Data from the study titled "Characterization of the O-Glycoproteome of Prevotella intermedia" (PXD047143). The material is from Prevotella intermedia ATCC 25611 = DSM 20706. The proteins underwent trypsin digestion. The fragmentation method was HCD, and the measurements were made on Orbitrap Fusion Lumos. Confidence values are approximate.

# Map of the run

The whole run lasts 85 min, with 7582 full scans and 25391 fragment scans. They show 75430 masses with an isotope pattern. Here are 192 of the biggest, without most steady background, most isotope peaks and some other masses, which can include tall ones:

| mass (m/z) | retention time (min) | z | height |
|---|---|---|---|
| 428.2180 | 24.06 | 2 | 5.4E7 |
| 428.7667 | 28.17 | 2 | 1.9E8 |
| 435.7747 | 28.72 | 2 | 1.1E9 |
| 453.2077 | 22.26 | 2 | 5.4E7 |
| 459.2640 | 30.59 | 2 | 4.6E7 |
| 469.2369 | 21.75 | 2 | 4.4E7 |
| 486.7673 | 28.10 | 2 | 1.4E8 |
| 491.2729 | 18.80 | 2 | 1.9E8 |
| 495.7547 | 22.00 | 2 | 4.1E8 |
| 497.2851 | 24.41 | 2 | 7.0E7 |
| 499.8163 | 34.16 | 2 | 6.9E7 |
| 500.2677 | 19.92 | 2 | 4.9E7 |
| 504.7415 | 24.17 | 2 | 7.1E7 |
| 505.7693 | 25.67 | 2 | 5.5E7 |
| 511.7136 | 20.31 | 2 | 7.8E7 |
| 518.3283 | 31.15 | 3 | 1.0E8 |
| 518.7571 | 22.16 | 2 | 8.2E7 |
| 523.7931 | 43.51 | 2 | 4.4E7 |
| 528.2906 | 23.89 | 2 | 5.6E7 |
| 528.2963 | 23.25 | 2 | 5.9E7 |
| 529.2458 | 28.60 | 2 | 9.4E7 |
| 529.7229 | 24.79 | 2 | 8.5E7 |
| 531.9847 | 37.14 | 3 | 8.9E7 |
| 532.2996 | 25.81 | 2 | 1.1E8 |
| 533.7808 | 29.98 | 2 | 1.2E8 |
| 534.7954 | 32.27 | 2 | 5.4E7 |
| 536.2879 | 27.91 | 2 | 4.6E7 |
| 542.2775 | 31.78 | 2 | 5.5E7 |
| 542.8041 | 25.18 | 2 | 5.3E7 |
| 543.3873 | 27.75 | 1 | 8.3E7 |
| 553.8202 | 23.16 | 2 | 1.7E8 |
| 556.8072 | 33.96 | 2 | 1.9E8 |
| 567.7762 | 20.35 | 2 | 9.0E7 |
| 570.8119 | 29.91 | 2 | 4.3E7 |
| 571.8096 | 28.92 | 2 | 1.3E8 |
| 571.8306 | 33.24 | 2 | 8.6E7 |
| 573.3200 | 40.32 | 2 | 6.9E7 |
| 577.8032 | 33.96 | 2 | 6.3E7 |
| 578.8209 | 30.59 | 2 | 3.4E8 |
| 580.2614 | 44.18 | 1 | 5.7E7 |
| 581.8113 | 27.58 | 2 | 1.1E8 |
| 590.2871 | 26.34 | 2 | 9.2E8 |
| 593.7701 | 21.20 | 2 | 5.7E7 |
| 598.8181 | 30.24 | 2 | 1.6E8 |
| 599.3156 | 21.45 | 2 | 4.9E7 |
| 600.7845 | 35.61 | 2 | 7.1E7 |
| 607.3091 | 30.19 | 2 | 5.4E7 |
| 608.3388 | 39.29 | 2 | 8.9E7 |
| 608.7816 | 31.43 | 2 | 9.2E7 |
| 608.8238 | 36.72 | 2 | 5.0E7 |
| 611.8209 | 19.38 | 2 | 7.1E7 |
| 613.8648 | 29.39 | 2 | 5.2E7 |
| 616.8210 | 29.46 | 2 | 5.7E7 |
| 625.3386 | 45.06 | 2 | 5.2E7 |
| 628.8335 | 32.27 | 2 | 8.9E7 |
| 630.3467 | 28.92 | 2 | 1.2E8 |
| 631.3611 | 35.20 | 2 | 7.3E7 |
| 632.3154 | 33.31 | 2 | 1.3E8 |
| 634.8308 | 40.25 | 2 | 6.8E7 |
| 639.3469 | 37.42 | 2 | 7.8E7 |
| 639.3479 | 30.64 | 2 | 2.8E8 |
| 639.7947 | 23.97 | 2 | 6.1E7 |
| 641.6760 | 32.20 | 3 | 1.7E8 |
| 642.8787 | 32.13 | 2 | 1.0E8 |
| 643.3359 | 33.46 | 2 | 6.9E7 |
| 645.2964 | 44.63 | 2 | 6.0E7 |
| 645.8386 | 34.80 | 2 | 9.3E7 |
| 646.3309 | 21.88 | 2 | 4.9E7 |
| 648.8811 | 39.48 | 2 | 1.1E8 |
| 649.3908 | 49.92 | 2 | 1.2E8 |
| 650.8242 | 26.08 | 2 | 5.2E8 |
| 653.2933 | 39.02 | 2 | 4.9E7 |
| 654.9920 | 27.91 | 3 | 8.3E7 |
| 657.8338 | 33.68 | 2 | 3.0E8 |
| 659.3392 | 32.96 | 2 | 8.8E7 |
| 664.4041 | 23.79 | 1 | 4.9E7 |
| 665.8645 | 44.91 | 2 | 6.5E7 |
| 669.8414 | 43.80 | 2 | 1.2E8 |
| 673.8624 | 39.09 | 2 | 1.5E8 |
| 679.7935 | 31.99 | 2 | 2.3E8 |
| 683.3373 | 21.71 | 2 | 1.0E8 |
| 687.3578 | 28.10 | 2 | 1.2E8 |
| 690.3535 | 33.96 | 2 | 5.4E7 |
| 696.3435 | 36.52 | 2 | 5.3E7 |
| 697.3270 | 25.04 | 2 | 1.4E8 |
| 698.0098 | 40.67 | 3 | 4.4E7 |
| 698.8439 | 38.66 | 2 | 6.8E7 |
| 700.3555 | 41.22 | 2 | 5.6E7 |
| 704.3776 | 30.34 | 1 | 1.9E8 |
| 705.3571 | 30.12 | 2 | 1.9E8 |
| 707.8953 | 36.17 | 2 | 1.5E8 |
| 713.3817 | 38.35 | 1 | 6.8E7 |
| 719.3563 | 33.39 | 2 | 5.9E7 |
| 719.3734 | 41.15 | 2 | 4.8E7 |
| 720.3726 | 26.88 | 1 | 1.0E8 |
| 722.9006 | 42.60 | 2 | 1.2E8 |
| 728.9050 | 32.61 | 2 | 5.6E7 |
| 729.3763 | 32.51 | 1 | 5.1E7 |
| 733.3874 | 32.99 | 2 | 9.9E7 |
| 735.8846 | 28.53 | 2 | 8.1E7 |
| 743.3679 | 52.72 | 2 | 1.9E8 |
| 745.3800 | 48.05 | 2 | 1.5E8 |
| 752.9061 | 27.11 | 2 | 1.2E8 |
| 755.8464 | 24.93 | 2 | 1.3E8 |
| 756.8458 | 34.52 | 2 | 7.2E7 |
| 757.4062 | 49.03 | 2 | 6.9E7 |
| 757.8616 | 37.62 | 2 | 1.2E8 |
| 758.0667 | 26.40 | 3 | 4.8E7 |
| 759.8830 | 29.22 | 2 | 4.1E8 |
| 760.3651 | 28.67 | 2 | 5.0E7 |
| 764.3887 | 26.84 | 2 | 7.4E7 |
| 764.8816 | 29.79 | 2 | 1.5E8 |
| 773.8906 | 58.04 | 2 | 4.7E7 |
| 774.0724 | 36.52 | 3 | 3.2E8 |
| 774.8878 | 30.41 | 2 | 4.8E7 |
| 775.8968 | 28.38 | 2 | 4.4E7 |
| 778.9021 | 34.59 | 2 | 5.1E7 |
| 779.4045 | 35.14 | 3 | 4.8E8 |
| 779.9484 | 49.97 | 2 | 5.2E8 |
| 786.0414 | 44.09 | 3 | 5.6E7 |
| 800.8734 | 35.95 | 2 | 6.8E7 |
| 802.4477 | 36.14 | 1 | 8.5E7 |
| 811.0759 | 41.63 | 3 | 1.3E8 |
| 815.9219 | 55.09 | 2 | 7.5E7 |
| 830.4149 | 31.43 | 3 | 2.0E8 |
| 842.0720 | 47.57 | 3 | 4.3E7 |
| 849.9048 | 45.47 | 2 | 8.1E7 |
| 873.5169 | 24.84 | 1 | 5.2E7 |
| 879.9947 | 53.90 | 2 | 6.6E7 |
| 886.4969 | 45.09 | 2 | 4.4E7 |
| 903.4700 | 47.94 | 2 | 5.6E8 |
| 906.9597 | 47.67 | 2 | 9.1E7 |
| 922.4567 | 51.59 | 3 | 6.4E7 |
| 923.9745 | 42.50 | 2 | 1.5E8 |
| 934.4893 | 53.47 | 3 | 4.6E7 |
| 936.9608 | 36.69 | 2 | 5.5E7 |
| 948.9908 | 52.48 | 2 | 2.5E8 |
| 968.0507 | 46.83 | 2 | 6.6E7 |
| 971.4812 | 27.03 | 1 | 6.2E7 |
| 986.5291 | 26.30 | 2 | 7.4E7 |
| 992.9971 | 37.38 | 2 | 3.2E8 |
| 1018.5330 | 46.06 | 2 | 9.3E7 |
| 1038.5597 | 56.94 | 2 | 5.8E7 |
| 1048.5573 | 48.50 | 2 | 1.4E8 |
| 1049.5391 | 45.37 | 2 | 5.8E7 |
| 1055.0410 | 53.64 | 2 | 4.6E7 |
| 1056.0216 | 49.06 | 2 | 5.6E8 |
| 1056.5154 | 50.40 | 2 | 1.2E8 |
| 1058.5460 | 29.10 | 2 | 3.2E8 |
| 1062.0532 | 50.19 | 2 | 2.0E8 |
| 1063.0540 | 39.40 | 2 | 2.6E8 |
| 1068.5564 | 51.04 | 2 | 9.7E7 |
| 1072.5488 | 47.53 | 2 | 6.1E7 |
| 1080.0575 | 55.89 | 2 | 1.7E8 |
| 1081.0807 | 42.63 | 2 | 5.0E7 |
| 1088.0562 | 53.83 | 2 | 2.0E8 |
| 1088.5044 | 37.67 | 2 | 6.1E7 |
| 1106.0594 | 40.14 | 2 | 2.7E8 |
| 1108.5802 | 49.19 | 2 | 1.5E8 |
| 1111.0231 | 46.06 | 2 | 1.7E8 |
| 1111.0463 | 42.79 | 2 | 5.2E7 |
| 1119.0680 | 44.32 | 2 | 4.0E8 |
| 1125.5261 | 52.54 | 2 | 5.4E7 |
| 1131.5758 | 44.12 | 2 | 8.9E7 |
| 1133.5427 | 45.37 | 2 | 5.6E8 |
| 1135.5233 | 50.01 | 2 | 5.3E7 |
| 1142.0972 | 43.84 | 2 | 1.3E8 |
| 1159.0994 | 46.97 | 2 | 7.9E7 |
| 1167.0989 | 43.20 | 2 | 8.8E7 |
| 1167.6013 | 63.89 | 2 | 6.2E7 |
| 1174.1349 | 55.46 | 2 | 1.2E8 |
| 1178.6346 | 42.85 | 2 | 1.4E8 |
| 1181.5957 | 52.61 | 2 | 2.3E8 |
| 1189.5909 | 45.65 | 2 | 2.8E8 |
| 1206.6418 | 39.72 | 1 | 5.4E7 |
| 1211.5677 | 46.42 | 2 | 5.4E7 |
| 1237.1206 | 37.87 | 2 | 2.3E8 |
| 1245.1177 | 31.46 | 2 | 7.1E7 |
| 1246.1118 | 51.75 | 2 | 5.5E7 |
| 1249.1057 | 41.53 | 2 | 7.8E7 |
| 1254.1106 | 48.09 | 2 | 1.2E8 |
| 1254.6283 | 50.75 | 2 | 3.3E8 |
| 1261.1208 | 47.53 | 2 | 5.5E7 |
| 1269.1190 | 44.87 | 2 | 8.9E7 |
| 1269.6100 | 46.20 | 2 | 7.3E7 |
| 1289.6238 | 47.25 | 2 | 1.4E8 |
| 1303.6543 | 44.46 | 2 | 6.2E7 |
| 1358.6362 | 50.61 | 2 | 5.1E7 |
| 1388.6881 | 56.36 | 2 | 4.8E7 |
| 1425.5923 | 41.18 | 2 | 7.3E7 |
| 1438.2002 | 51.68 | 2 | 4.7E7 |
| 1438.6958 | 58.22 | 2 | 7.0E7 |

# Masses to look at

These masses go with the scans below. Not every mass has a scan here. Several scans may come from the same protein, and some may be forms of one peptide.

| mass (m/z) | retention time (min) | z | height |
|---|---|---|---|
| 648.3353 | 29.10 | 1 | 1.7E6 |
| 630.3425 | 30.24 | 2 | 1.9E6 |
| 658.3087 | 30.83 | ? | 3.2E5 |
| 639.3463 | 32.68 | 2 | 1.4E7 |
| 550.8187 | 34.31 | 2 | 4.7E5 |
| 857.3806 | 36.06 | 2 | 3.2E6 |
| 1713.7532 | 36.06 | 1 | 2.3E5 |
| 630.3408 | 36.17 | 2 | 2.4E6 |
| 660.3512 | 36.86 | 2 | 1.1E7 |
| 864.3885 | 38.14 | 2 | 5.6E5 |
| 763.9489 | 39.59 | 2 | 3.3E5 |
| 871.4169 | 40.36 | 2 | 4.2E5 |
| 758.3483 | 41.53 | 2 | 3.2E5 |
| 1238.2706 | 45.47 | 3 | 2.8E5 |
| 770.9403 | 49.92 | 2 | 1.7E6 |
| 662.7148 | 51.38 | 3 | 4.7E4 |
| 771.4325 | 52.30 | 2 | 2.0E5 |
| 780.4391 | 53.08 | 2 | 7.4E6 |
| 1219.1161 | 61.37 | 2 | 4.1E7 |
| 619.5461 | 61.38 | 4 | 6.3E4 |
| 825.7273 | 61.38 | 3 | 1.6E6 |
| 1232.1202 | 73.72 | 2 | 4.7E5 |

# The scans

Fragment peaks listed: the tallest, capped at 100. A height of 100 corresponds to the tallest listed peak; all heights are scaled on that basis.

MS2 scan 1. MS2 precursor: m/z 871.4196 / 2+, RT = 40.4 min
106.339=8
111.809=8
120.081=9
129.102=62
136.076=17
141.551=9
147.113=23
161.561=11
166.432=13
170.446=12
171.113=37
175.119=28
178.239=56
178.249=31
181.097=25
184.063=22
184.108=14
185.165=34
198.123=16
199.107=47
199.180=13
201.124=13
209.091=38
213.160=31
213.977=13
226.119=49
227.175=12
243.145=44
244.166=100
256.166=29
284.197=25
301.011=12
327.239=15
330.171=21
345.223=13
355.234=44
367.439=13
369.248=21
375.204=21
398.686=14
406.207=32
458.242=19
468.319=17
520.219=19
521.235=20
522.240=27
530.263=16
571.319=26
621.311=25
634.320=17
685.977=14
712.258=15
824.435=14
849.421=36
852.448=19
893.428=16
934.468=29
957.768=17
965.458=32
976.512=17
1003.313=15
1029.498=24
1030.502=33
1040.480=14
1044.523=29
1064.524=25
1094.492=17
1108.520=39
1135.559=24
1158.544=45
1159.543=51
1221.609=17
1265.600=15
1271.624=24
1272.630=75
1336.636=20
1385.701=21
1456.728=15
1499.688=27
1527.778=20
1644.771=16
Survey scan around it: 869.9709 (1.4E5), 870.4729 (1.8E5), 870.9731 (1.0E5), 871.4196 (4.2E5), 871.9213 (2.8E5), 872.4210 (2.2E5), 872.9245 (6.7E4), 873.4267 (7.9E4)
Interpreted peaks: 147.113 y1 +K, 244.166 y2 +P, 375.204 y3 +M, 522.240 y4 +M(ox), 621.311 y5 +V, 849.421 y7 +LD, 1108.520 y9 +C(cam)V, 1221.609 y10 +I, 1336.636 y11 +D, 1499.688 y12 +Y, 243.145 b2 +NK, 406.207 b3 +Y, 521.235 b4 +D, 634.320 b5 +I, 129.102 y1-H2O, 458.242 y4-CH4SO, 1044.523 y9-CH4SO, 1272.630 y11-CH4SO, 226.119 b2-NH3, 136.076 imm. Y
Match: NKYDIC(cam)VLDVM(ox)MPK (prob. 0.90); alternatively NKYDIC(cam)VLDVMM(ox)PK (prob. 0.05)

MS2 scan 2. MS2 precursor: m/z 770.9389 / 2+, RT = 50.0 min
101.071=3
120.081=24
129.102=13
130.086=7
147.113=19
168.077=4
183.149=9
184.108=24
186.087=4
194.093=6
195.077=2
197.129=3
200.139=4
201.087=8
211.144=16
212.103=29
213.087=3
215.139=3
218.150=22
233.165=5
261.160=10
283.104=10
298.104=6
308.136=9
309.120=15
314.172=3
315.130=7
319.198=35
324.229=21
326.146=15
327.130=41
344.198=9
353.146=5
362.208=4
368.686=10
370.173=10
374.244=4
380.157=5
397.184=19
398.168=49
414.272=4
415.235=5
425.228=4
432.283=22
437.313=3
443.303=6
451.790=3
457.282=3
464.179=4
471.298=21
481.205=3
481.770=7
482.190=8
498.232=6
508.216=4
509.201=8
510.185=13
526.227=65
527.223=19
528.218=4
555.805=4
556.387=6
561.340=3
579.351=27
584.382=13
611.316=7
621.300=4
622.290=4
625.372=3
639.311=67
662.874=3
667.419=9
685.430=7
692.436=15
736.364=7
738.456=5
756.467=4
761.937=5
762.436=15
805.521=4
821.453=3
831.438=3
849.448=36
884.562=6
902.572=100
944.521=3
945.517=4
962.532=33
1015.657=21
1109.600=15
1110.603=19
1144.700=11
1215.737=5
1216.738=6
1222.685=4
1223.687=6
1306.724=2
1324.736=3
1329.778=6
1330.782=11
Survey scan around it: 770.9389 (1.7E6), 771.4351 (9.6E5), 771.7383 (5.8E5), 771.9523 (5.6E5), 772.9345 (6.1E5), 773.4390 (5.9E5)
Interpreted peaks: 147.113 y1 +K, 218.150 y2 +A, 319.198 y3 +T, 432.283 y4 +L, 579.351 y5 +F, 692.436 y6 +I, 805.521 y7 +I, 902.572 y8 +P, 451.790 y8 2+, 1015.657 y9 +I, 1144.700 y10 +E, 1215.737 y11 +A, 1329.778 y12 +N, 212.103 b2 +QT(-h2o), 326.146 b3 +N, 397.184 b4 +A, 526.227 b5 +E, 639.311 b6 +I, 736.364 b7 +P, 849.448 b8 +I, 962.532 b9 +I, 1109.600 b10 +F, 1222.685 b11 +L, 129.102 y1-H2O, 130.086 y1-NH3, 200.139 y2-H2O, 414.272 y4-H2O, 561.340 y5-H2O, 884.562 y8-H2O, 194.093 b2-H2O, 195.077 b2-NH3, 308.136 b3-H2O, 309.120 b3-NH3, 380.157 b4-NH3, 508.216 b5-H2O, 509.201 b5-NH3, 621.300 b6-H2O, 622.290 b6-NH3, 831.438 b8-H2O, 944.521 b9-H2O, 101.071 a1, 184.108 a2, 498.232 a5, 611.316 a6, 821.453 a8, 761.937 p-H2O 2+, 762.436 p-NH3 2+, 183.149 int(IP-CO), 186.087 int(NA), 197.129 int(LT-H2O), 201.087 int(AE), 211.144 int(IP), 215.139 int(LT), 233.165 int(IF-CO), 261.160 int(IF), 314.172 int(AEI), 315.130 int(NAE), 324.229 int(IPI), 344.198 int(FLT-H2O), 362.208 int(FLT), 374.244 int(IIF), 398.168 int(T(-h2o)NAE), 437.313 int(IPII), 471.298 int(PIIF), 584.382 int(PIIFL), 685.430 int(PIIFLT), 120.081 imm. F, 945.517 b9-H2O isotope, 1110.603 b10 isotope, 1216.738 y11 isotope, 1223.687 b11 isotope
Match: QT(-h2o)NAEIPIIFLTAK (prob. 0.90)

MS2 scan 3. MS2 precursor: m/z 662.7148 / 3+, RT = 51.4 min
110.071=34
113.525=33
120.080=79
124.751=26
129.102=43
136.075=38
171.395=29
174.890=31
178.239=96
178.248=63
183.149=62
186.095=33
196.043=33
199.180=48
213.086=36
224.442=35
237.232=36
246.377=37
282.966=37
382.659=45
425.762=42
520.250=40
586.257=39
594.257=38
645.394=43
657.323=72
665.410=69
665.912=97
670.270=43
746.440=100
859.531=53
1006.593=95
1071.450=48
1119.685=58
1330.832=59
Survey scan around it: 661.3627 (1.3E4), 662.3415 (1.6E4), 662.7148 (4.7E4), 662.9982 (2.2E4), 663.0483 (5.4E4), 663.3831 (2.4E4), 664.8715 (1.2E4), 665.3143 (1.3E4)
Interpreted peaks: 645.394 y5, 746.440 y6 +T, 859.531 y7 +L, 1006.593 y8 +F, 1119.685 y9 +I, 665.410 y11 2+ +PI, 657.323 b6, 129.102 y1-H2O, 213.086 b2-NH3, 120.080 imm. F, 665.912 y11 2+ isotope
Match: QTNAEIPIIFLTAK(cm)QLK (prob. 0.35)

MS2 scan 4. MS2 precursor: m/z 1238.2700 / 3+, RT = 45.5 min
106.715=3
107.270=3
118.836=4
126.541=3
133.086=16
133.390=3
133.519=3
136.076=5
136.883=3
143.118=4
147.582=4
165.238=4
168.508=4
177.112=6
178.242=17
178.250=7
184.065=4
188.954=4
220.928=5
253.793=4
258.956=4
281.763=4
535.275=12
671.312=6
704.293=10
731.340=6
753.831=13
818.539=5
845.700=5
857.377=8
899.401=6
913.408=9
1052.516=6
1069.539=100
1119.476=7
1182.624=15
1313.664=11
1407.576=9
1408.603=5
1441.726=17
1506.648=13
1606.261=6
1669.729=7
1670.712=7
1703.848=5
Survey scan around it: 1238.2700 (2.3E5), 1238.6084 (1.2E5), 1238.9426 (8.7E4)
Interpreted peaks: nothing assigned
Match: no peptide assigned

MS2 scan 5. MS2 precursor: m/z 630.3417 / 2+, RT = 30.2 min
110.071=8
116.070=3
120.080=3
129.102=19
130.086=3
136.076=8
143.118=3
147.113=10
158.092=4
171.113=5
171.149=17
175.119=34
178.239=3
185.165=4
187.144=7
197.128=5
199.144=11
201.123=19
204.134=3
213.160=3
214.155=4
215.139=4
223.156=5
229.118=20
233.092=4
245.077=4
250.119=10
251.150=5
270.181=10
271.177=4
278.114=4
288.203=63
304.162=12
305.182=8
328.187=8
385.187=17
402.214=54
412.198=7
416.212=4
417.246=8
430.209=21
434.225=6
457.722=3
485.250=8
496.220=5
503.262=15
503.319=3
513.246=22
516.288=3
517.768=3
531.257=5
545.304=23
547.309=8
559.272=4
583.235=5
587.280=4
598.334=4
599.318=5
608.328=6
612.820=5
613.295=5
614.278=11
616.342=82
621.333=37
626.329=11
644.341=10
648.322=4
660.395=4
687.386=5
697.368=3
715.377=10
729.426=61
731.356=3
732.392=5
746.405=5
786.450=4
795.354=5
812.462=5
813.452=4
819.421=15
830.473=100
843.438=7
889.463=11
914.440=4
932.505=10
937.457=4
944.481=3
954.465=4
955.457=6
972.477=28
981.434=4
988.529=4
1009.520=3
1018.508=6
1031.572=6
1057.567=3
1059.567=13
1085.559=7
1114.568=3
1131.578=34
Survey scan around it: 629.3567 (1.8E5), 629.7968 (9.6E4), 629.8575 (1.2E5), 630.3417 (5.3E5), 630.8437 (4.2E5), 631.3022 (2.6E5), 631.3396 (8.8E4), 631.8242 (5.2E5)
Interpreted peaks: 175.119 y1 +R, 288.203 y2 +I, 417.246 y3 +E, 545.304 y4 +Q, 616.342 y5 +A, 729.426 y6 +L, 830.473 y7 +T, 1131.578 y10 +D(-h2o)GF, 430.209 b4, 531.257 b5 +T, 644.341 b6 +L, 715.377 b7 +A, 843.438 b8 +Q, 972.477 b9 +E, 1085.559 b10 +I, 158.092 y1-NH3, 271.177 y2-NH3, 598.334 y5-H2O, 599.318 y5-NH3, 812.462 y7-H2O, 813.452 y7-NH3, 412.198 b4-H2O, 513.246 b5-H2O, 626.329 b6-H2O, 697.368 b7-H2O, 954.465 b9-H2O, 955.457 b9-NH3, 402.214 a4, 503.262 a5, 687.386 a7, 944.481 a9, 1057.567 a10, 621.333 p-H2O 2+, 187.144 int(TL-CO), 197.128 int(TL-H2O), 215.139 int(TL), 120.080 imm. F
Match: KD(-h2o)GFTLAQEIR (prob. 0.85)

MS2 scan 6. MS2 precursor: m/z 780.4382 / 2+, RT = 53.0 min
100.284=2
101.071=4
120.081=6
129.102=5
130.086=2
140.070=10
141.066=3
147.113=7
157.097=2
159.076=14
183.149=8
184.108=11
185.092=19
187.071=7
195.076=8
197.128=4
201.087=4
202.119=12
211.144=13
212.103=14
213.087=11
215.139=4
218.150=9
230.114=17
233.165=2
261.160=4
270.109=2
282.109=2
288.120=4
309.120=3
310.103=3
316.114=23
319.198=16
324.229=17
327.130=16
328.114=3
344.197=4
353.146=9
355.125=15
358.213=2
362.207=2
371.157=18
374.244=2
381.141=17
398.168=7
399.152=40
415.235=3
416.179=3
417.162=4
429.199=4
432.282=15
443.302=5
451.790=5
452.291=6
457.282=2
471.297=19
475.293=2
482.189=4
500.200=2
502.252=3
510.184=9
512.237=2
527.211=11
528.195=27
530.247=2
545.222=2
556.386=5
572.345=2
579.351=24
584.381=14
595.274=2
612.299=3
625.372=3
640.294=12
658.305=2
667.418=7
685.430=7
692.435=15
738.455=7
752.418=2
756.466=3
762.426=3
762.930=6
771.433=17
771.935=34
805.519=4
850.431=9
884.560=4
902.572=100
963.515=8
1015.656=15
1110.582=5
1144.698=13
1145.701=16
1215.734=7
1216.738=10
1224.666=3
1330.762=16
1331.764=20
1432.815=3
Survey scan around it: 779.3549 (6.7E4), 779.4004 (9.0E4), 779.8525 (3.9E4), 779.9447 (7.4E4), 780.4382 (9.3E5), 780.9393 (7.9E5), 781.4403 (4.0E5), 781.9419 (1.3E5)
Relative to scan 2, this peptide measures about 19.00 Da heavier. Shared peaks include that scan's y5, y6, y7, y8, y8 2+, y9, y10 and y11. Moved by the same mass: that scan's b4 to 416.179, b5 to 545.222, b6 to 658.305.
Interpreted peaks: 147.113 y1 +K, 218.150 y2 +A, 319.198 y3 +T, 432.282 y4 +L, 579.351 y5 +F, 692.435 y6 +I, 805.519 y7 +I, 902.572 y8 +P, 451.790 y8 2+, 1015.656 y9 +I, 1144.698 y10 +E, 1215.734 y11 +A, 1330.762 y12 +N(deam), 230.114 b2 +QT, 416.179 b4 +N(deam)A, 545.222 b5 +E, 658.305 b6 +I, 129.102 y1-H2O, 130.086 y1-NH3, 884.560 y8-H2O, 212.103 b2-H2O, 213.087 b2-NH3, 327.130 b3-H2O, 328.114 b3-NH3, 398.168 b4-H2O, 399.152 b4-NH3, 527.211 b5-H2O, 528.195 b5-NH3, 640.294 b6-H2O, 850.431 b8-H2O, 963.515 b9-H2O, 1110.582 b10-H2O, 101.071 a1, 202.119 a2, 771.433 p-H2O 2+, 159.076 int(N(deam)A-CO), 183.149 int(IP-CO), 187.071 int(N(deam)A), 197.128 int(LT-H2O), 201.087 int(AE), 211.144 int(IP), 215.139 int(LT), 233.165 int(IF-CO), 261.160 int(IF), 270.109 int(TN(deam)A-H2O), 288.120 int(TN(deam)A), 316.114 int(N(deam)AE), 324.229 int(IPI), 344.197 int(FLT-H2O), 362.207 int(FLT), 374.244 int(IIF), 417.162 int(TN(deam)AE), 429.199 int(N(deam)AEI), 471.297 int(PIIF), 475.293 int(IFLT), 584.381 int(PIIFL), 685.430 int(PIIFLT), 120.081 imm. F, 452.291 y8 2+ isotope, 1145.701 y10 isotope, 1216.738 y11 isotope, 1331.764 y12 isotope
Match: QTN(deam)AEIPIIFLTAK (prob. 0.99)

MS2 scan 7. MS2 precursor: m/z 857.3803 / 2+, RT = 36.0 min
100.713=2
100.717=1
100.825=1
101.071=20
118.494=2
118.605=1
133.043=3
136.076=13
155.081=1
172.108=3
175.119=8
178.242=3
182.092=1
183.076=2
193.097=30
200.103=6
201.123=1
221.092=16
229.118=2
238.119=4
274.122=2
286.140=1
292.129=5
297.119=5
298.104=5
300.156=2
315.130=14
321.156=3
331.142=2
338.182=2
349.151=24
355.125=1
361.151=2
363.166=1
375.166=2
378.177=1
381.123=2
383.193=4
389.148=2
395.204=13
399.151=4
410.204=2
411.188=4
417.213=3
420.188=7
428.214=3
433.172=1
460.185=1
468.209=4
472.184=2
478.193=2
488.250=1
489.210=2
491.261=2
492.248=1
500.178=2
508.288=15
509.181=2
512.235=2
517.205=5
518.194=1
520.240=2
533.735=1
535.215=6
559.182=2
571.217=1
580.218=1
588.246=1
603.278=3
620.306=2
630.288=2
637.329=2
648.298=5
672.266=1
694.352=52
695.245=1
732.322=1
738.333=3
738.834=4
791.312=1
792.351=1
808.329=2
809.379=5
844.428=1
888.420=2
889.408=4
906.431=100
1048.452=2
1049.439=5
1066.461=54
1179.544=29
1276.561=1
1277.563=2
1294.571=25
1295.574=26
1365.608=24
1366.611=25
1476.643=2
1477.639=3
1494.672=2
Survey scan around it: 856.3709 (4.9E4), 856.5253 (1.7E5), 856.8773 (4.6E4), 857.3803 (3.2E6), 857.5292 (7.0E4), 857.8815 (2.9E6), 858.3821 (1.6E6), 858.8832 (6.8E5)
Interpreted peaks: 175.119 y1 +R, 338.182 y2 +Y, 395.204 y3 +G, 508.288 y4 +I, 637.329 y5 +E, 694.352 y6 +G, 809.379 y7 +D, 906.431 y8 +P, 1066.461 y9 +C(cam), 533.735 y9 2+, 1179.544 y10 +L, 1294.571 y11 +D, 1365.608 y12 +A, 221.092 b2 +GY, 349.151 b3 +Q, 420.188 b4 +A, 535.215 b5 +D, 648.298 b6 +L, 808.329 b7 +C(cam), 378.177 y3-NH3, 491.261 y4-NH3, 620.306 y5-NH3, 792.351 y7-NH3, 888.420 y8-H2O, 889.408 y8-NH3, 1048.452 y9-H2O, 1049.439 y9-NH3, 1276.561 y11-H2O, 1476.643 y13-NH3, 738.333 y13-H2O 2+, 331.142 b3-H2O, 517.205 b5-H2O, 518.194 b5-NH3, 630.288 b6-H2O, 193.097 a2, 321.156 a3, 172.108 int(QA-CO), 200.103 int(QA), 201.123 int(DL-CO), 229.118 int(DL), 274.122 int(LC(cam)), 292.129 int(YQ), 300.156 int(ADL), 315.130 int(QAD), 363.166 int(YQA), 389.148 int(DLC(cam)), 399.151 int(PDGE), 428.214 int(QADL), 460.185 int(ADLC(cam)), 478.193 int(YQAD), 512.235 int(PDGEI), 101.071 imm. Q, 133.043 imm. C(cam), 136.076 imm. Y, 738.834 y13-H2O 2+ isotope, 1277.563 y11-H2O isotope, 1295.574 y11 isotope, 1366.611 y12 isotope, 1477.639 y13-NH3 isotope
Match: GYQADLC(cam)PDGEIGYR (prob. 0.99)

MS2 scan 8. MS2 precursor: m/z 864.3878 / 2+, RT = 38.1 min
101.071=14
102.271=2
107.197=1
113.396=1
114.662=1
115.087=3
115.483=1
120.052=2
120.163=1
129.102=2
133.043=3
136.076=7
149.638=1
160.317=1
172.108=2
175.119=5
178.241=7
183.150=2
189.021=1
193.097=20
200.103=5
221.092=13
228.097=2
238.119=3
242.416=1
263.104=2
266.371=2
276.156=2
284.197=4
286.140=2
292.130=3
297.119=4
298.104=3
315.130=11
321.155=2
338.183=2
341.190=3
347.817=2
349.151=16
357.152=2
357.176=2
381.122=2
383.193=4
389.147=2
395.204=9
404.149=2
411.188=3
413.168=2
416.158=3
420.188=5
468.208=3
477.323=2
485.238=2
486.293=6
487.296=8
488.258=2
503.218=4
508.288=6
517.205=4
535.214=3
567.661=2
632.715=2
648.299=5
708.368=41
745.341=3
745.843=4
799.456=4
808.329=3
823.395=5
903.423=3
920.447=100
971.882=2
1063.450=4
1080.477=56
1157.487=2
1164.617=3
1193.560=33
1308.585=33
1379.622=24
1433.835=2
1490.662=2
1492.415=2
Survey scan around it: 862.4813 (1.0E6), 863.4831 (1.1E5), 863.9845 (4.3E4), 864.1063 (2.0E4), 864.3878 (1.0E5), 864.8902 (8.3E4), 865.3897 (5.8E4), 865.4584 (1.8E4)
Relative to scan 7, this peptide measures about 14.01 Da heavier. Recurring here: scan 7's b4, b5, b6, b7, y1, y2, y3 and y4. Shifted by that mass: scan 7's y6 to 708.368, y7 to 823.395, y8 to 920.447, y9 to 1080.477, y10 to 1193.560.
Interpreted peaks: 175.119 y1 +R, 338.183 y2 +Y, 395.204 y3 +G, 508.288 y4 +I, 708.368 y6 +GE(me), 823.395 y7 +D, 920.447 y8 +P, 1080.477 y9 +C(cam), 1193.560 y10 +L, 1308.585 y11 +D, 1379.622 y12 +A, 221.092 b2 +GY, 349.151 b3 +Q, 420.188 b4 +A, 535.214 b5 +D, 648.299 b6 +L, 808.329 b7 +C(cam), 903.423 y8-NH3, 1063.450 y9-NH3, 1490.662 y13-NH3, 745.341 y13-H2O 2+, 517.205 b5-H2O, 193.097 a2, 321.155 a3, 172.108 int(QA-CO), 200.103 int(QA), 292.130 int(YQ), 315.130 int(QAD), 389.147 int(DLC(cam)), 413.168 int(PDGE(me)), 101.071 imm. Q, 133.043 imm. C(cam), 136.076 imm. Y, 745.843 y13-H2O 2+ isotope
Match: GYQADLC(cam)PDGE(me)IGYR (prob. 0.90)

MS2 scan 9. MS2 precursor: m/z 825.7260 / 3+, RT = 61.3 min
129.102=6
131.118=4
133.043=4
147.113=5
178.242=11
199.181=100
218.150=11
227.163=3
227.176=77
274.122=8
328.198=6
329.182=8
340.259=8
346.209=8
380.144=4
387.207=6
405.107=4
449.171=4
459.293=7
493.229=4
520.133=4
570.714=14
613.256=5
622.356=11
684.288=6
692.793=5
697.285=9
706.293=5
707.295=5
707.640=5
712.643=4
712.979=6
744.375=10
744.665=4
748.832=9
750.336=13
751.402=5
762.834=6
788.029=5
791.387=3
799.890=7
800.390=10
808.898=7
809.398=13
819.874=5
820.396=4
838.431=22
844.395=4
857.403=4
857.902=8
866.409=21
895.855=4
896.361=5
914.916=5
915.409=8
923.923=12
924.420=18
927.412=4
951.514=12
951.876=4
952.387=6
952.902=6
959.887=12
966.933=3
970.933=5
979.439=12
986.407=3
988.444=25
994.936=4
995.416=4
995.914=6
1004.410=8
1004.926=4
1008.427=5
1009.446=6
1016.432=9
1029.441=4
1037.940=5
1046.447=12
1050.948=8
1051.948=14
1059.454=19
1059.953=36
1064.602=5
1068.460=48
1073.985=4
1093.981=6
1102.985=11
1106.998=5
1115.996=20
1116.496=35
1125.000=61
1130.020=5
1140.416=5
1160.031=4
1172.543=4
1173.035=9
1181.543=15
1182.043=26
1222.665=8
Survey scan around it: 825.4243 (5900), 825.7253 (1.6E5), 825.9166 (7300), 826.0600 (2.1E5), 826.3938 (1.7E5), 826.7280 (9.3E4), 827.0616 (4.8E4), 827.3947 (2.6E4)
Interpreted peaks: 147.113 y1 +K, 218.150 y2 +A, 346.209 y3 +Q, 459.293 y4 +L, 622.356 y5 +Y, 751.402 y6 +E, 838.431 y7 +S, 951.514 y8 +L, 1064.602 y9 +L, 1222.665 y11 +GT, 808.898 y14 2+ +E(ca)NL, 866.409 y15 2+ +D, 923.923 y16 2+ +D, 988.444 y17 2+ +E, 1068.460 y18 2+ +C(cam), 712.643 y18 3+, 1125.000 y19 2+ +L, 750.336 y19 3+, 1181.543 y20 2+ +L, 788.029 y20 3+, 227.176 b2 +IL, 340.259 b3 +L, 1140.416 b9, 129.102 y1-H2O, 328.198 y3-H2O, 329.182 y3-NH3, 799.890 y14-H2O 2+, 800.390 y14-NH3 2+, 857.403 y15-H2O 2+, 857.902 y15-NH3 2+, 914.916 y16-H2O 2+, 915.409 y16-NH3 2+, 979.439 y17-H2O 2+, 1059.454 y18-H2O 2+, 1059.953 y18-NH3 2+, 1115.996 y19-H2O 2+, 1116.496 y19-NH3 2+, 1172.543 y20-H2O 2+, 1173.035 y20-NH3 2+, 199.181 a2, 274.122 int(LC(cam)), 380.144 int(SEY), 387.207 int(LLC(cam)), 405.107 int(C(cam)ED), 493.229 int(LSEY), 520.133 int(C(cam)EDD), 133.043 imm. C(cam), 712.979 y18 3+ isotope, 809.398 y14 2+ isotope, 924.420 y16 2+ isotope, 1182.043 y20 2+ isotope
Match: ILLC(cam)EDDENLGTLLSEYLQAK plus a calcium ion in place of two protons (+37.947 Da), site not determined (prob. 0.90)

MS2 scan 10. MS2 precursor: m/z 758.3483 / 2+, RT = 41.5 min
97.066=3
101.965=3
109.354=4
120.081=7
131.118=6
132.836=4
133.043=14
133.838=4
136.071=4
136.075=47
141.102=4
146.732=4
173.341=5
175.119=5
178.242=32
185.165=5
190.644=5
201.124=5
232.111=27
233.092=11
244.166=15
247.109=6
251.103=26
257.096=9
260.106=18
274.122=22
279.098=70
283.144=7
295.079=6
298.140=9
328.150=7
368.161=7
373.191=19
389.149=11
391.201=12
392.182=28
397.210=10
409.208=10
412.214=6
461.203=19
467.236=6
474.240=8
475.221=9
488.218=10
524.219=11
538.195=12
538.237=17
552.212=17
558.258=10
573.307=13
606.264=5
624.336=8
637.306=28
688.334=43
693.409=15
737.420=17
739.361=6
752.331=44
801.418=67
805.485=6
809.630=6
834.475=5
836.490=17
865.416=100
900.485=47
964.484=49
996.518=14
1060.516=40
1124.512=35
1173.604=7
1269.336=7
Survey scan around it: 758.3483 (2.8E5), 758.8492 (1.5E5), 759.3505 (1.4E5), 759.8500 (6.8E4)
Interpreted peaks: 244.166 y2 +PK, 391.201 y3 +M(ox), 538.237 y4 +M(ox), 637.306 y5 +V, 752.331 y6 +D, 865.416 y7 +L, 964.484 y8 +V, 1124.512 y9 +C(cam), 279.098 b2 +YD, 392.182 b3 +I, 552.212 b4 +C(cam), 373.191 y3-H2O, 474.240 y4-CH4SO, 573.307 y5-CH4SO, 688.334 y6-CH4SO, 368.161 y6-NH3 2+, 801.418 y7-CH4SO, 900.485 y8-CH4SO, 1060.516 y9-CH4SO, 1173.604 y10-CH4SO, 251.103 a2, 524.219 a4, 232.111 int(C(cam)V-CO), 247.109 int(VM(ox)), 260.106 int(C(cam)V), 274.122 int(IC(cam)), 295.079 int(M(ox)M(ox)), 389.149 int(DIC(cam)), 475.221 int(LDVM(ox)), 488.218 int(DIC(cam)V), 133.043 imm. C(cam), 136.075 imm. Y
Match: YDIC(cam)VLDVM(ox)M(ox)PK (prob. 0.99)

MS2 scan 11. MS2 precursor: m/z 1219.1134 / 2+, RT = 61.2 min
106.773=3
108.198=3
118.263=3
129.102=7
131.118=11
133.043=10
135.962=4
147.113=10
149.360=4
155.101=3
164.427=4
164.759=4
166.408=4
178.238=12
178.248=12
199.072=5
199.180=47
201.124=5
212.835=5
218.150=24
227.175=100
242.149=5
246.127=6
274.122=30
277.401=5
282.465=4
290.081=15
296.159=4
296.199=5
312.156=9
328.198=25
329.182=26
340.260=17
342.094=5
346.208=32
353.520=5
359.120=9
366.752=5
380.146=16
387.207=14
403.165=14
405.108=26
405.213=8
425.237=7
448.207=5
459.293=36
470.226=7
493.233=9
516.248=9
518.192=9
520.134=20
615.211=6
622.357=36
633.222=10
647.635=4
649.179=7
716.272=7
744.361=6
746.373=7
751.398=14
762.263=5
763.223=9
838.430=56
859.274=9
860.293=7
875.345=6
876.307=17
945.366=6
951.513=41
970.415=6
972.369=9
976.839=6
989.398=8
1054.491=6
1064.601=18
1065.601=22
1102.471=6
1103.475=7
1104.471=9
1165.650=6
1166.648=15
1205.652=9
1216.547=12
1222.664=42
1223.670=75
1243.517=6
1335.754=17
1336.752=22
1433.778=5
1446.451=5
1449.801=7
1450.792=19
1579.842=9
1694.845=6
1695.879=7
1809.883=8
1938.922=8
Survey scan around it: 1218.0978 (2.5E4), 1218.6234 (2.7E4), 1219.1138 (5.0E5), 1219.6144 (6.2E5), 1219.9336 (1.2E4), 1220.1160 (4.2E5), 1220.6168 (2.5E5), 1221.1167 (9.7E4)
Relative to scan 9, the neutral mass is about 37.94 Da lighter. The peaks in common include scan 9's y3, y4, y5, y6, y7, y8, y9 and y11. Moved by the same mass: scan 9's b9 to 1102.471.
Interpreted peaks: 147.113 y1 +K, 218.150 y2 +A, 346.208 y3 +Q, 459.293 y4 +L, 622.357 y5 +Y, 751.398 y6 +E, 838.430 y7 +S, 951.513 y8 +L, 1064.601 y9 +L, 1165.650 y10 +T, 1222.664 y11 +G, 1335.754 y12 +L, 1449.801 y13 +N, 227.175 b2 +IL, 340.260 b3 +L, 744.361 b6 +C(cam)ED, 1102.471 b9 +DEN, 129.102 y1-H2O, 201.124 y2-NH3, 328.198 y3-H2O, 329.182 y3-NH3, 1205.652 y11-NH3, 970.415 b8-H2O, 199.180 a2, 242.149 int(LQ), 246.127 int(LC(cam)-CO), 274.122 int(LC(cam)), 290.081 int(C(cam)E), 359.120 int(DEN), 380.146 int(SEY), 387.207 int(LLC(cam)), 403.165 int(LC(cam)E), 405.108 int(C(cam)ED), 405.213 int(YLQ), 493.233 int(LSEY), 516.248 int(LLC(cam)E), 518.192 int(LC(cam)ED), 520.134 int(C(cam)EDD), 133.043 imm. C(cam), 1065.601 y9 isotope, 1103.475 b9 isotope, 1104.471 b9 2nd isotope, 1336.752 y12 isotope
Match: ILLC(cam)EDDENLGTLLSEYLQAK (prob. 0.99)

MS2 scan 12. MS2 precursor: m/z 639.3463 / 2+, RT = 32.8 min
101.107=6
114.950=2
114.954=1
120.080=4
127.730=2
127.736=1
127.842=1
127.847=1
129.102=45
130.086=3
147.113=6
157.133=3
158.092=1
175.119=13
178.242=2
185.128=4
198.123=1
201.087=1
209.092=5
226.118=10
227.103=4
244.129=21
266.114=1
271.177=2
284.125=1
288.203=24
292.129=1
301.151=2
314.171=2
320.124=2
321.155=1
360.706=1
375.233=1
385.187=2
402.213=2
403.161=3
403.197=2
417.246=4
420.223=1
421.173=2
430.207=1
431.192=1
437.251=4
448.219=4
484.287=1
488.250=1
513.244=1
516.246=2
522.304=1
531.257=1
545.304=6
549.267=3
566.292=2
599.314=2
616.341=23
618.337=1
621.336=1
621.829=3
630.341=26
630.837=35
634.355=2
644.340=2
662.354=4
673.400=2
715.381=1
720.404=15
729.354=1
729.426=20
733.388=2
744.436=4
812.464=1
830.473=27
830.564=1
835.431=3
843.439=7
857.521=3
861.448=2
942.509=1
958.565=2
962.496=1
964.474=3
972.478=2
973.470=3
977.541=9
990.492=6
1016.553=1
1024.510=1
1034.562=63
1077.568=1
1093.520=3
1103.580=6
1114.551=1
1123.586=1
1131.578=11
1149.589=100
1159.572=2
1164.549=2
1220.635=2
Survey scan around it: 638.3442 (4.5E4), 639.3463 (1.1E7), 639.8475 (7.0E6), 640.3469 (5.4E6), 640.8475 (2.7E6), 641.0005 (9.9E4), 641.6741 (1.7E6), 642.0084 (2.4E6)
Relative to scan 5, this peptide measures about 18.01 Da heavier. The peaks in common include scan 5's y1, y2, y3, y4, y5, y6 and y7. Shifted by that mass: scan 5's b4 to 448.219, b5 to 549.267, b6 to 662.354, b7 to 733.388, b8 to 861.448.
Interpreted peaks: 175.119 y1 +R, 288.203 y2 +I, 417.246 y3 +E, 545.304 y4 +Q, 616.341 y5 +A, 729.426 y6 +L, 830.473 y7 +T, 977.541 y8 +F, 1034.562 y9 +G, 1149.589 y10 +D, 244.129 b2 +KD, 301.151 b3 +G, 448.219 b4 +F, 549.267 b5 +T, 662.354 b6 +L, 733.388 b7 +A, 861.448 b8 +Q, 990.492 b9 +E, 1103.580 b10 +I, 158.092 y1-NH3, 271.177 y2-NH3, 599.314 y5-NH3, 812.464 y7-H2O, 1016.553 y9-H2O, 1131.578 y10-H2O, 566.292 y10-H2O 2+, 226.118 b2-H2O, 227.103 b2-NH3, 284.125 b3-NH3, 430.207 b4-H2O, 431.192 b4-NH3, 531.257 b5-H2O, 644.340 b6-H2O, 715.381 b7-H2O, 843.439 b8-H2O, 972.478 b9-H2O, 973.470 b9-NH3, 101.107 a1, 420.223 a4, 634.355 a6, 962.496 a9, 630.341 p-H2O 2+, 630.837 p-NH3 2+, 157.133 int(LA-CO), 185.128 int(LA), 320.124 int(DGF), 421.173 int(DGFT), 120.080 imm. F
Match: KDGFTLAQEIR (prob. 0.99)

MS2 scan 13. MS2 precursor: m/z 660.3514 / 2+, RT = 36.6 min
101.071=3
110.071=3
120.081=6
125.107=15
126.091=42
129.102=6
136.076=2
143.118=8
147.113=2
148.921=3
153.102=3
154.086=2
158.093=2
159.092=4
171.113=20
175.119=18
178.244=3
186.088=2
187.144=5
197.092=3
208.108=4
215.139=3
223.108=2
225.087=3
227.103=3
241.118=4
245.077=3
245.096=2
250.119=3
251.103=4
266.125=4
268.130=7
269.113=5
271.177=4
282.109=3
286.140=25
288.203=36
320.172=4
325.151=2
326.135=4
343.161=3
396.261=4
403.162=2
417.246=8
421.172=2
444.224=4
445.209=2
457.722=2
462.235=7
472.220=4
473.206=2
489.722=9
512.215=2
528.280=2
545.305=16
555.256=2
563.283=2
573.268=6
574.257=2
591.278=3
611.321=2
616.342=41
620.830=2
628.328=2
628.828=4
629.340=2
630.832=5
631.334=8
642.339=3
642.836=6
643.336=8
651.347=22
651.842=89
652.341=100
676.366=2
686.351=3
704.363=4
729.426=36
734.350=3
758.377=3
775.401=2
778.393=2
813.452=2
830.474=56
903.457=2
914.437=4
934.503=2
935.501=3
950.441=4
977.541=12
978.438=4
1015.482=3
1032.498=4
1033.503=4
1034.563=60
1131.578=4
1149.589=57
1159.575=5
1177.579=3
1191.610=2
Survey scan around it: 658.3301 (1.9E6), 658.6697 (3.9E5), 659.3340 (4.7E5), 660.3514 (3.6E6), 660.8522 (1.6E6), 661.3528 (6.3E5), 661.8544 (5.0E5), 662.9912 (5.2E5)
Compared with scan 12, this peptide measures about 42.01 Da heavier. Shared peaks include scan 12's y3, y4, y5, y6, y7, y8, y9 and y10. Shifted by that mass: scan 12's b2 to 286.140, b3 to 343.161, b5 to 591.278, b6 to 704.363, b7 to 775.401.
Interpreted peaks: 175.119 y1 +R, 288.203 y2 +I, 417.246 y3 +E, 545.305 y4 +Q, 616.342 y5 +A, 729.426 y6 +L, 830.474 y7 +T, 977.541 y8 +F, 1034.563 y9 +G, 1149.589 y10 +D, 171.113 b1 +(ac)-K, 286.140 b2 +D, 343.161 b3 +G, 591.278 b5 +FT, 704.363 b6 +L, 775.401 b7 +A, 903.457 b8 +Q, 1032.498 b9 +E, 158.093 y1-NH3, 271.177 y2-NH3, 528.280 y4-NH3, 813.452 y7-NH3, 1131.578 y10-H2O, 268.130 b2-H2O, 269.113 b2-NH3, 325.151 b3-H2O, 326.135 b3-NH3, 472.220 b4-H2O, 473.206 b4-NH3, 573.268 b5-H2O, 574.257 b5-NH3, 686.351 b6-H2O, 758.377 b7-NH3, 1015.482 b9-NH3, 143.118 a1, 563.283 a5, 676.366 a6, 651.347 p-H2O 2+, 651.842 p-NH3 2+, 187.144 int(TL-CO), 215.139 int(TL), 421.172 int(DGFT), 101.071 imm. Q, 120.081 imm. F, 652.341 p-NH3 2+ isotope, 1033.503 b9 isotope
Match: (ac)-KDGFTLAQEIR (prob. 0.90)

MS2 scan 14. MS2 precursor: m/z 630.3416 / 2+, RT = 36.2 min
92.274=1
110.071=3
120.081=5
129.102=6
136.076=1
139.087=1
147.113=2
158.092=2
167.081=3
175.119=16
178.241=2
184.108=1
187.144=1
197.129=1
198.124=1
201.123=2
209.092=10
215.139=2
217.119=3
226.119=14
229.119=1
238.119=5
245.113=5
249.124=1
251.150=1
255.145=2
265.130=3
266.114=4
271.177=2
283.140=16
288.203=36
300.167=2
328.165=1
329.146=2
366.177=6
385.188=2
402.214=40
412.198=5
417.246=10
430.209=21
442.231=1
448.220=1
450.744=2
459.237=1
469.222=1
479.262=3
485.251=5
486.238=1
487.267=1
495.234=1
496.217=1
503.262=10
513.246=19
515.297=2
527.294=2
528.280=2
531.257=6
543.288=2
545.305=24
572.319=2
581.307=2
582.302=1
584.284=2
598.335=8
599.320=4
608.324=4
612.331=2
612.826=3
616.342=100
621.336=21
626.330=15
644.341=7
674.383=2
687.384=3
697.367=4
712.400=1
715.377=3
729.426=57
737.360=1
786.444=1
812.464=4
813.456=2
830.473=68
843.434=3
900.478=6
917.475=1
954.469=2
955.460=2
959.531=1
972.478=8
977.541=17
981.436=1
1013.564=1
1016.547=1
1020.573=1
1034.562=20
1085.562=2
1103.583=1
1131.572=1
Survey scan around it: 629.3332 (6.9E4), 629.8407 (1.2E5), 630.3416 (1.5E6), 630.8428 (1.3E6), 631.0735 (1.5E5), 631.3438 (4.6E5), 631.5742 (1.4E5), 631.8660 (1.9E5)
Same precursor as scan 5, but 6 min later. Shared peaks include that scan's y1, y2, y3, y4, y5, y6, y7 and y10.
Interpreted peaks: 175.119 y1 +R, 288.203 y2 +I, 417.246 y3 +E, 545.305 y4 +Q, 616.342 y5 +A, 729.426 y6 +L, 830.473 y7 +T, 977.541 y8 +F, 1034.562 y9 +G, 1131.572 y10 +D(-h2o), 226.119 b2 +KD(-h2o), 283.140 b3 +G, 430.209 b4 +F, 531.257 b5 +T, 644.341 b6 +L, 715.377 b7 +A, 843.434 b8 +Q, 972.478 b9 +E, 1085.562 b10 +I, 543.288 b10 2+, 158.092 y1-NH3, 271.177 y2-NH3, 527.294 y4-H2O, 528.280 y4-NH3, 598.335 y5-H2O, 599.320 y5-NH3, 712.400 y6-NH3, 812.464 y7-H2O, 959.531 y8-H2O, 1016.547 y9-H2O, 209.092 b2-NH3, 265.130 b3-H2O, 266.114 b3-NH3, 412.198 b4-H2O, 513.246 b5-H2O, 626.330 b6-H2O, 697.367 b7-H2O, 954.469 b9-H2O, 955.460 b9-NH3, 198.124 a2, 255.145 a3, 402.214 a4, 503.262 a5, 687.384 a7, 621.336 p-H2O 2+, 187.144 int(TL-CO), 197.129 int(TL-H2O), 215.139 int(TL), 249.124 int(FT), 329.146 int(AQE), 442.231 int(LAQE), 120.081 imm. F
Match: KD(-h2o)GFTLAQEIR (prob. 0.90)

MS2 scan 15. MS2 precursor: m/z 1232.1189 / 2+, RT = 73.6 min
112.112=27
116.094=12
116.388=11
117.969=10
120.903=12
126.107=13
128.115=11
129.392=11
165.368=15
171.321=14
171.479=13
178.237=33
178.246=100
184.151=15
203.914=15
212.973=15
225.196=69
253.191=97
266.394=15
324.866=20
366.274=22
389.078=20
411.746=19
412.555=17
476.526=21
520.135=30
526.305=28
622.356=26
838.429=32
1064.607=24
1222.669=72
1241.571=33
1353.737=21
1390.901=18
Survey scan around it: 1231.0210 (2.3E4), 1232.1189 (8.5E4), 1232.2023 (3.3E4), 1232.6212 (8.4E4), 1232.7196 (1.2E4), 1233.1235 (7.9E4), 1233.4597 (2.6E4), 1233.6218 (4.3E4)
Interpreted peaks: 622.356 y5, 838.429 y7 +SE, 1064.607 y9 +LL, 1222.669 y11 +GT, 253.191 b2 +(+26)-IL, 366.274 b3 +L, 526.305 b4 +C(cam), 1241.571 b10, 112.112 a1, 225.196 a2, 520.135 int(C(cam)EDD)
Match: (+26)-ILLC(cam)EDDENLGTLLSEYLQAK (prob. 0.40)

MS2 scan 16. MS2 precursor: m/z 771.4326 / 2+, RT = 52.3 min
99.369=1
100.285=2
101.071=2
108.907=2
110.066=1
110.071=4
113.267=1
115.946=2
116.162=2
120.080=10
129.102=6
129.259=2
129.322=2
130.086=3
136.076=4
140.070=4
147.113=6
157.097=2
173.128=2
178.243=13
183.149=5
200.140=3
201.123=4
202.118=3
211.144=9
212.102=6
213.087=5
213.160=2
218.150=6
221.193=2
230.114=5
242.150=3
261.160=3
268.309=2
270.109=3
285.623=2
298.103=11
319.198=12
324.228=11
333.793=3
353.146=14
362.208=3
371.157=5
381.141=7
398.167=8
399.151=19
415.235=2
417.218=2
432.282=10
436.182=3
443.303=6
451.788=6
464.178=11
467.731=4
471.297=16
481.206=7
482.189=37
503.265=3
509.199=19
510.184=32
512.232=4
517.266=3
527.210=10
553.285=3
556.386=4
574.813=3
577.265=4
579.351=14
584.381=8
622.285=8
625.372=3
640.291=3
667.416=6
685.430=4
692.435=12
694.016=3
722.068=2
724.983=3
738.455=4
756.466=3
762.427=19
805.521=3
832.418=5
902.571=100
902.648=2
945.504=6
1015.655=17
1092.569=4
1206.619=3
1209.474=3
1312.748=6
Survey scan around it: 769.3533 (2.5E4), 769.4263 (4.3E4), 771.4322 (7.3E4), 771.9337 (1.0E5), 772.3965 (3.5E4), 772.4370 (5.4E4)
Compared with scan 2, this peptide measures about 0.99 Da heavier. The peaks in common include scan 2's y3, y4, y5, y6, y7, y8, y8 2+ and y9. Moved by the same mass: scan 2's b2 to 213.087, b4 to 398.167, b5 to 527.210, b6 to 640.291.
Interpreted peaks: 147.113 y1 +K, 218.150 y2 +A, 319.198 y3 +T, 432.282 y4 +L, 579.351 y5 +F, 692.435 y6 +I, 805.521 y7 +I, 902.571 y8 +P, 451.788 y8 2+, 1015.655 y9 +I, 213.087 b2 +(pyro)-QT, 398.167 b4 +NA, 527.210 b5 +E, 640.291 b6 +I, 129.102 y1-H2O, 130.086 y1-NH3, 200.140 y2-H2O, 201.123 y2-NH3, 1312.748 y12-NH3, 381.141 b4-NH3, 509.199 b5-H2O, 510.184 b5-NH3, 622.285 b6-H2O, 832.418 b8-H2O, 945.504 b9-H2O, 1092.569 b10-H2O, 762.427 p-H2O 2+, 183.149 int(IP-CO), 211.144 int(IP), 261.160 int(IF), 324.228 int(IPI), 362.208 int(FLT), 471.297 int(PIIF), 584.381 int(PIIFL), 685.430 int(PIIFLT), 101.071 imm. Q, 120.080 imm. F
Match: (pyro)-QTNAEIPIIFLTAK (prob. 0.99)

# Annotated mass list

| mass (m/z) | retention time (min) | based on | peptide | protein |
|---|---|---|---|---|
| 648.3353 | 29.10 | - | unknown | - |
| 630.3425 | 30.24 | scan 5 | KD(-h2o)GFTLAQEIR | DNA-binding response regulator (A0A0H5B153) |
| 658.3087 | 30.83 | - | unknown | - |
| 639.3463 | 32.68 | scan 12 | KDGFTLAQEIR | DNA-binding response regulator (A0A0H5B153) |
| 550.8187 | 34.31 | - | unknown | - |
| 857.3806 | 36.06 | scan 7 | GYQADLC(cam)PDGEIGYR | DNA-binding response regulator (A0A0H5B153) |
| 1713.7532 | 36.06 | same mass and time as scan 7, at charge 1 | GYQADLC(cam)PDGEIGYR | DNA-binding response regulator (A0A0H5B153) |
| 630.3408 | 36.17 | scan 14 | KD(-h2o)GFTLAQEIR | DNA-binding response regulator (A0A0H5B153) |
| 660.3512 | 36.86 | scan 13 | (ac)-KDGFTLAQEIR | DNA-binding response regulator (A0A0H5B153) |
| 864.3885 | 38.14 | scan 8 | GYQADLC(cam)PDGE(me)IGYR | DNA-binding response regulator (A0A0H5B153) |
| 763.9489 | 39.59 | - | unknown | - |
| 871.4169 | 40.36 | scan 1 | NKYDIC(cam)VLDVM(ox)MPK (site uncertain) | DNA-binding response regulator (A0A0H5B153) |
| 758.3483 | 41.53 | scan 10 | YDIC(cam)VLDVM(ox)M(ox)PK | DNA-binding response regulator (A0A0H5B153) |
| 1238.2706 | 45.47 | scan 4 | unknown | - |
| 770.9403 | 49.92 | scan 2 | QT(-h2o)NAEIPIIFLTAK | DNA-binding response regulator (A0A0H5B153) |
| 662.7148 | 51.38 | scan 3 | QTNAEIPIIFLTAK(cm)QLK (only a guess) | DNA-binding response regulator (A0A0H5B153), if the peptide is right |
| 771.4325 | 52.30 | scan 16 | (pyro)-QTNAEIPIIFLTAK | DNA-binding response regulator (A0A0H5B153) |
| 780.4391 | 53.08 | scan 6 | QTN(deam)AEIPIIFLTAK | DNA-binding response regulator (A0A0H5B153) |
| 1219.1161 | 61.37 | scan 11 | ILLC(cam)EDDENLGTLLSEYLQAK | DNA-binding response regulator (A0A0H5B153) |
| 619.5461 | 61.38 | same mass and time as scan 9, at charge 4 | ILLC(cam)EDDENLGTLLSEYLQAK, carrying a calcium ion in place of two protons (+37.947 Da) at an undetermined site | DNA-binding response regulator (A0A0H5B153) |
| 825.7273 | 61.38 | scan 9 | ILLC(cam)EDDENLGTLLSEYLQAK with a calcium ion in place of two protons (+37.947 Da) (unlocalised) | DNA-binding response regulator (A0A0H5B153) |
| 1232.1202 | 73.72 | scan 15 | (+26)-ILLC(cam)EDDENLGTLLSEYLQAK (only a guess) | DNA-binding response regulator (A0A0H5B153), if the peptide is right |

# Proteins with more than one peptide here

- Scans 1, 2, 5, 6, 7, 8, 9, 10, 11, 12, 13, 14 and 16: 6 peptides of DNA-binding response regulator (CLI71_02130, A0A0H5B153). These scans cover residues 7-42 and 47-85 of its 235 residues. Scans 3 and 15 may belong here too.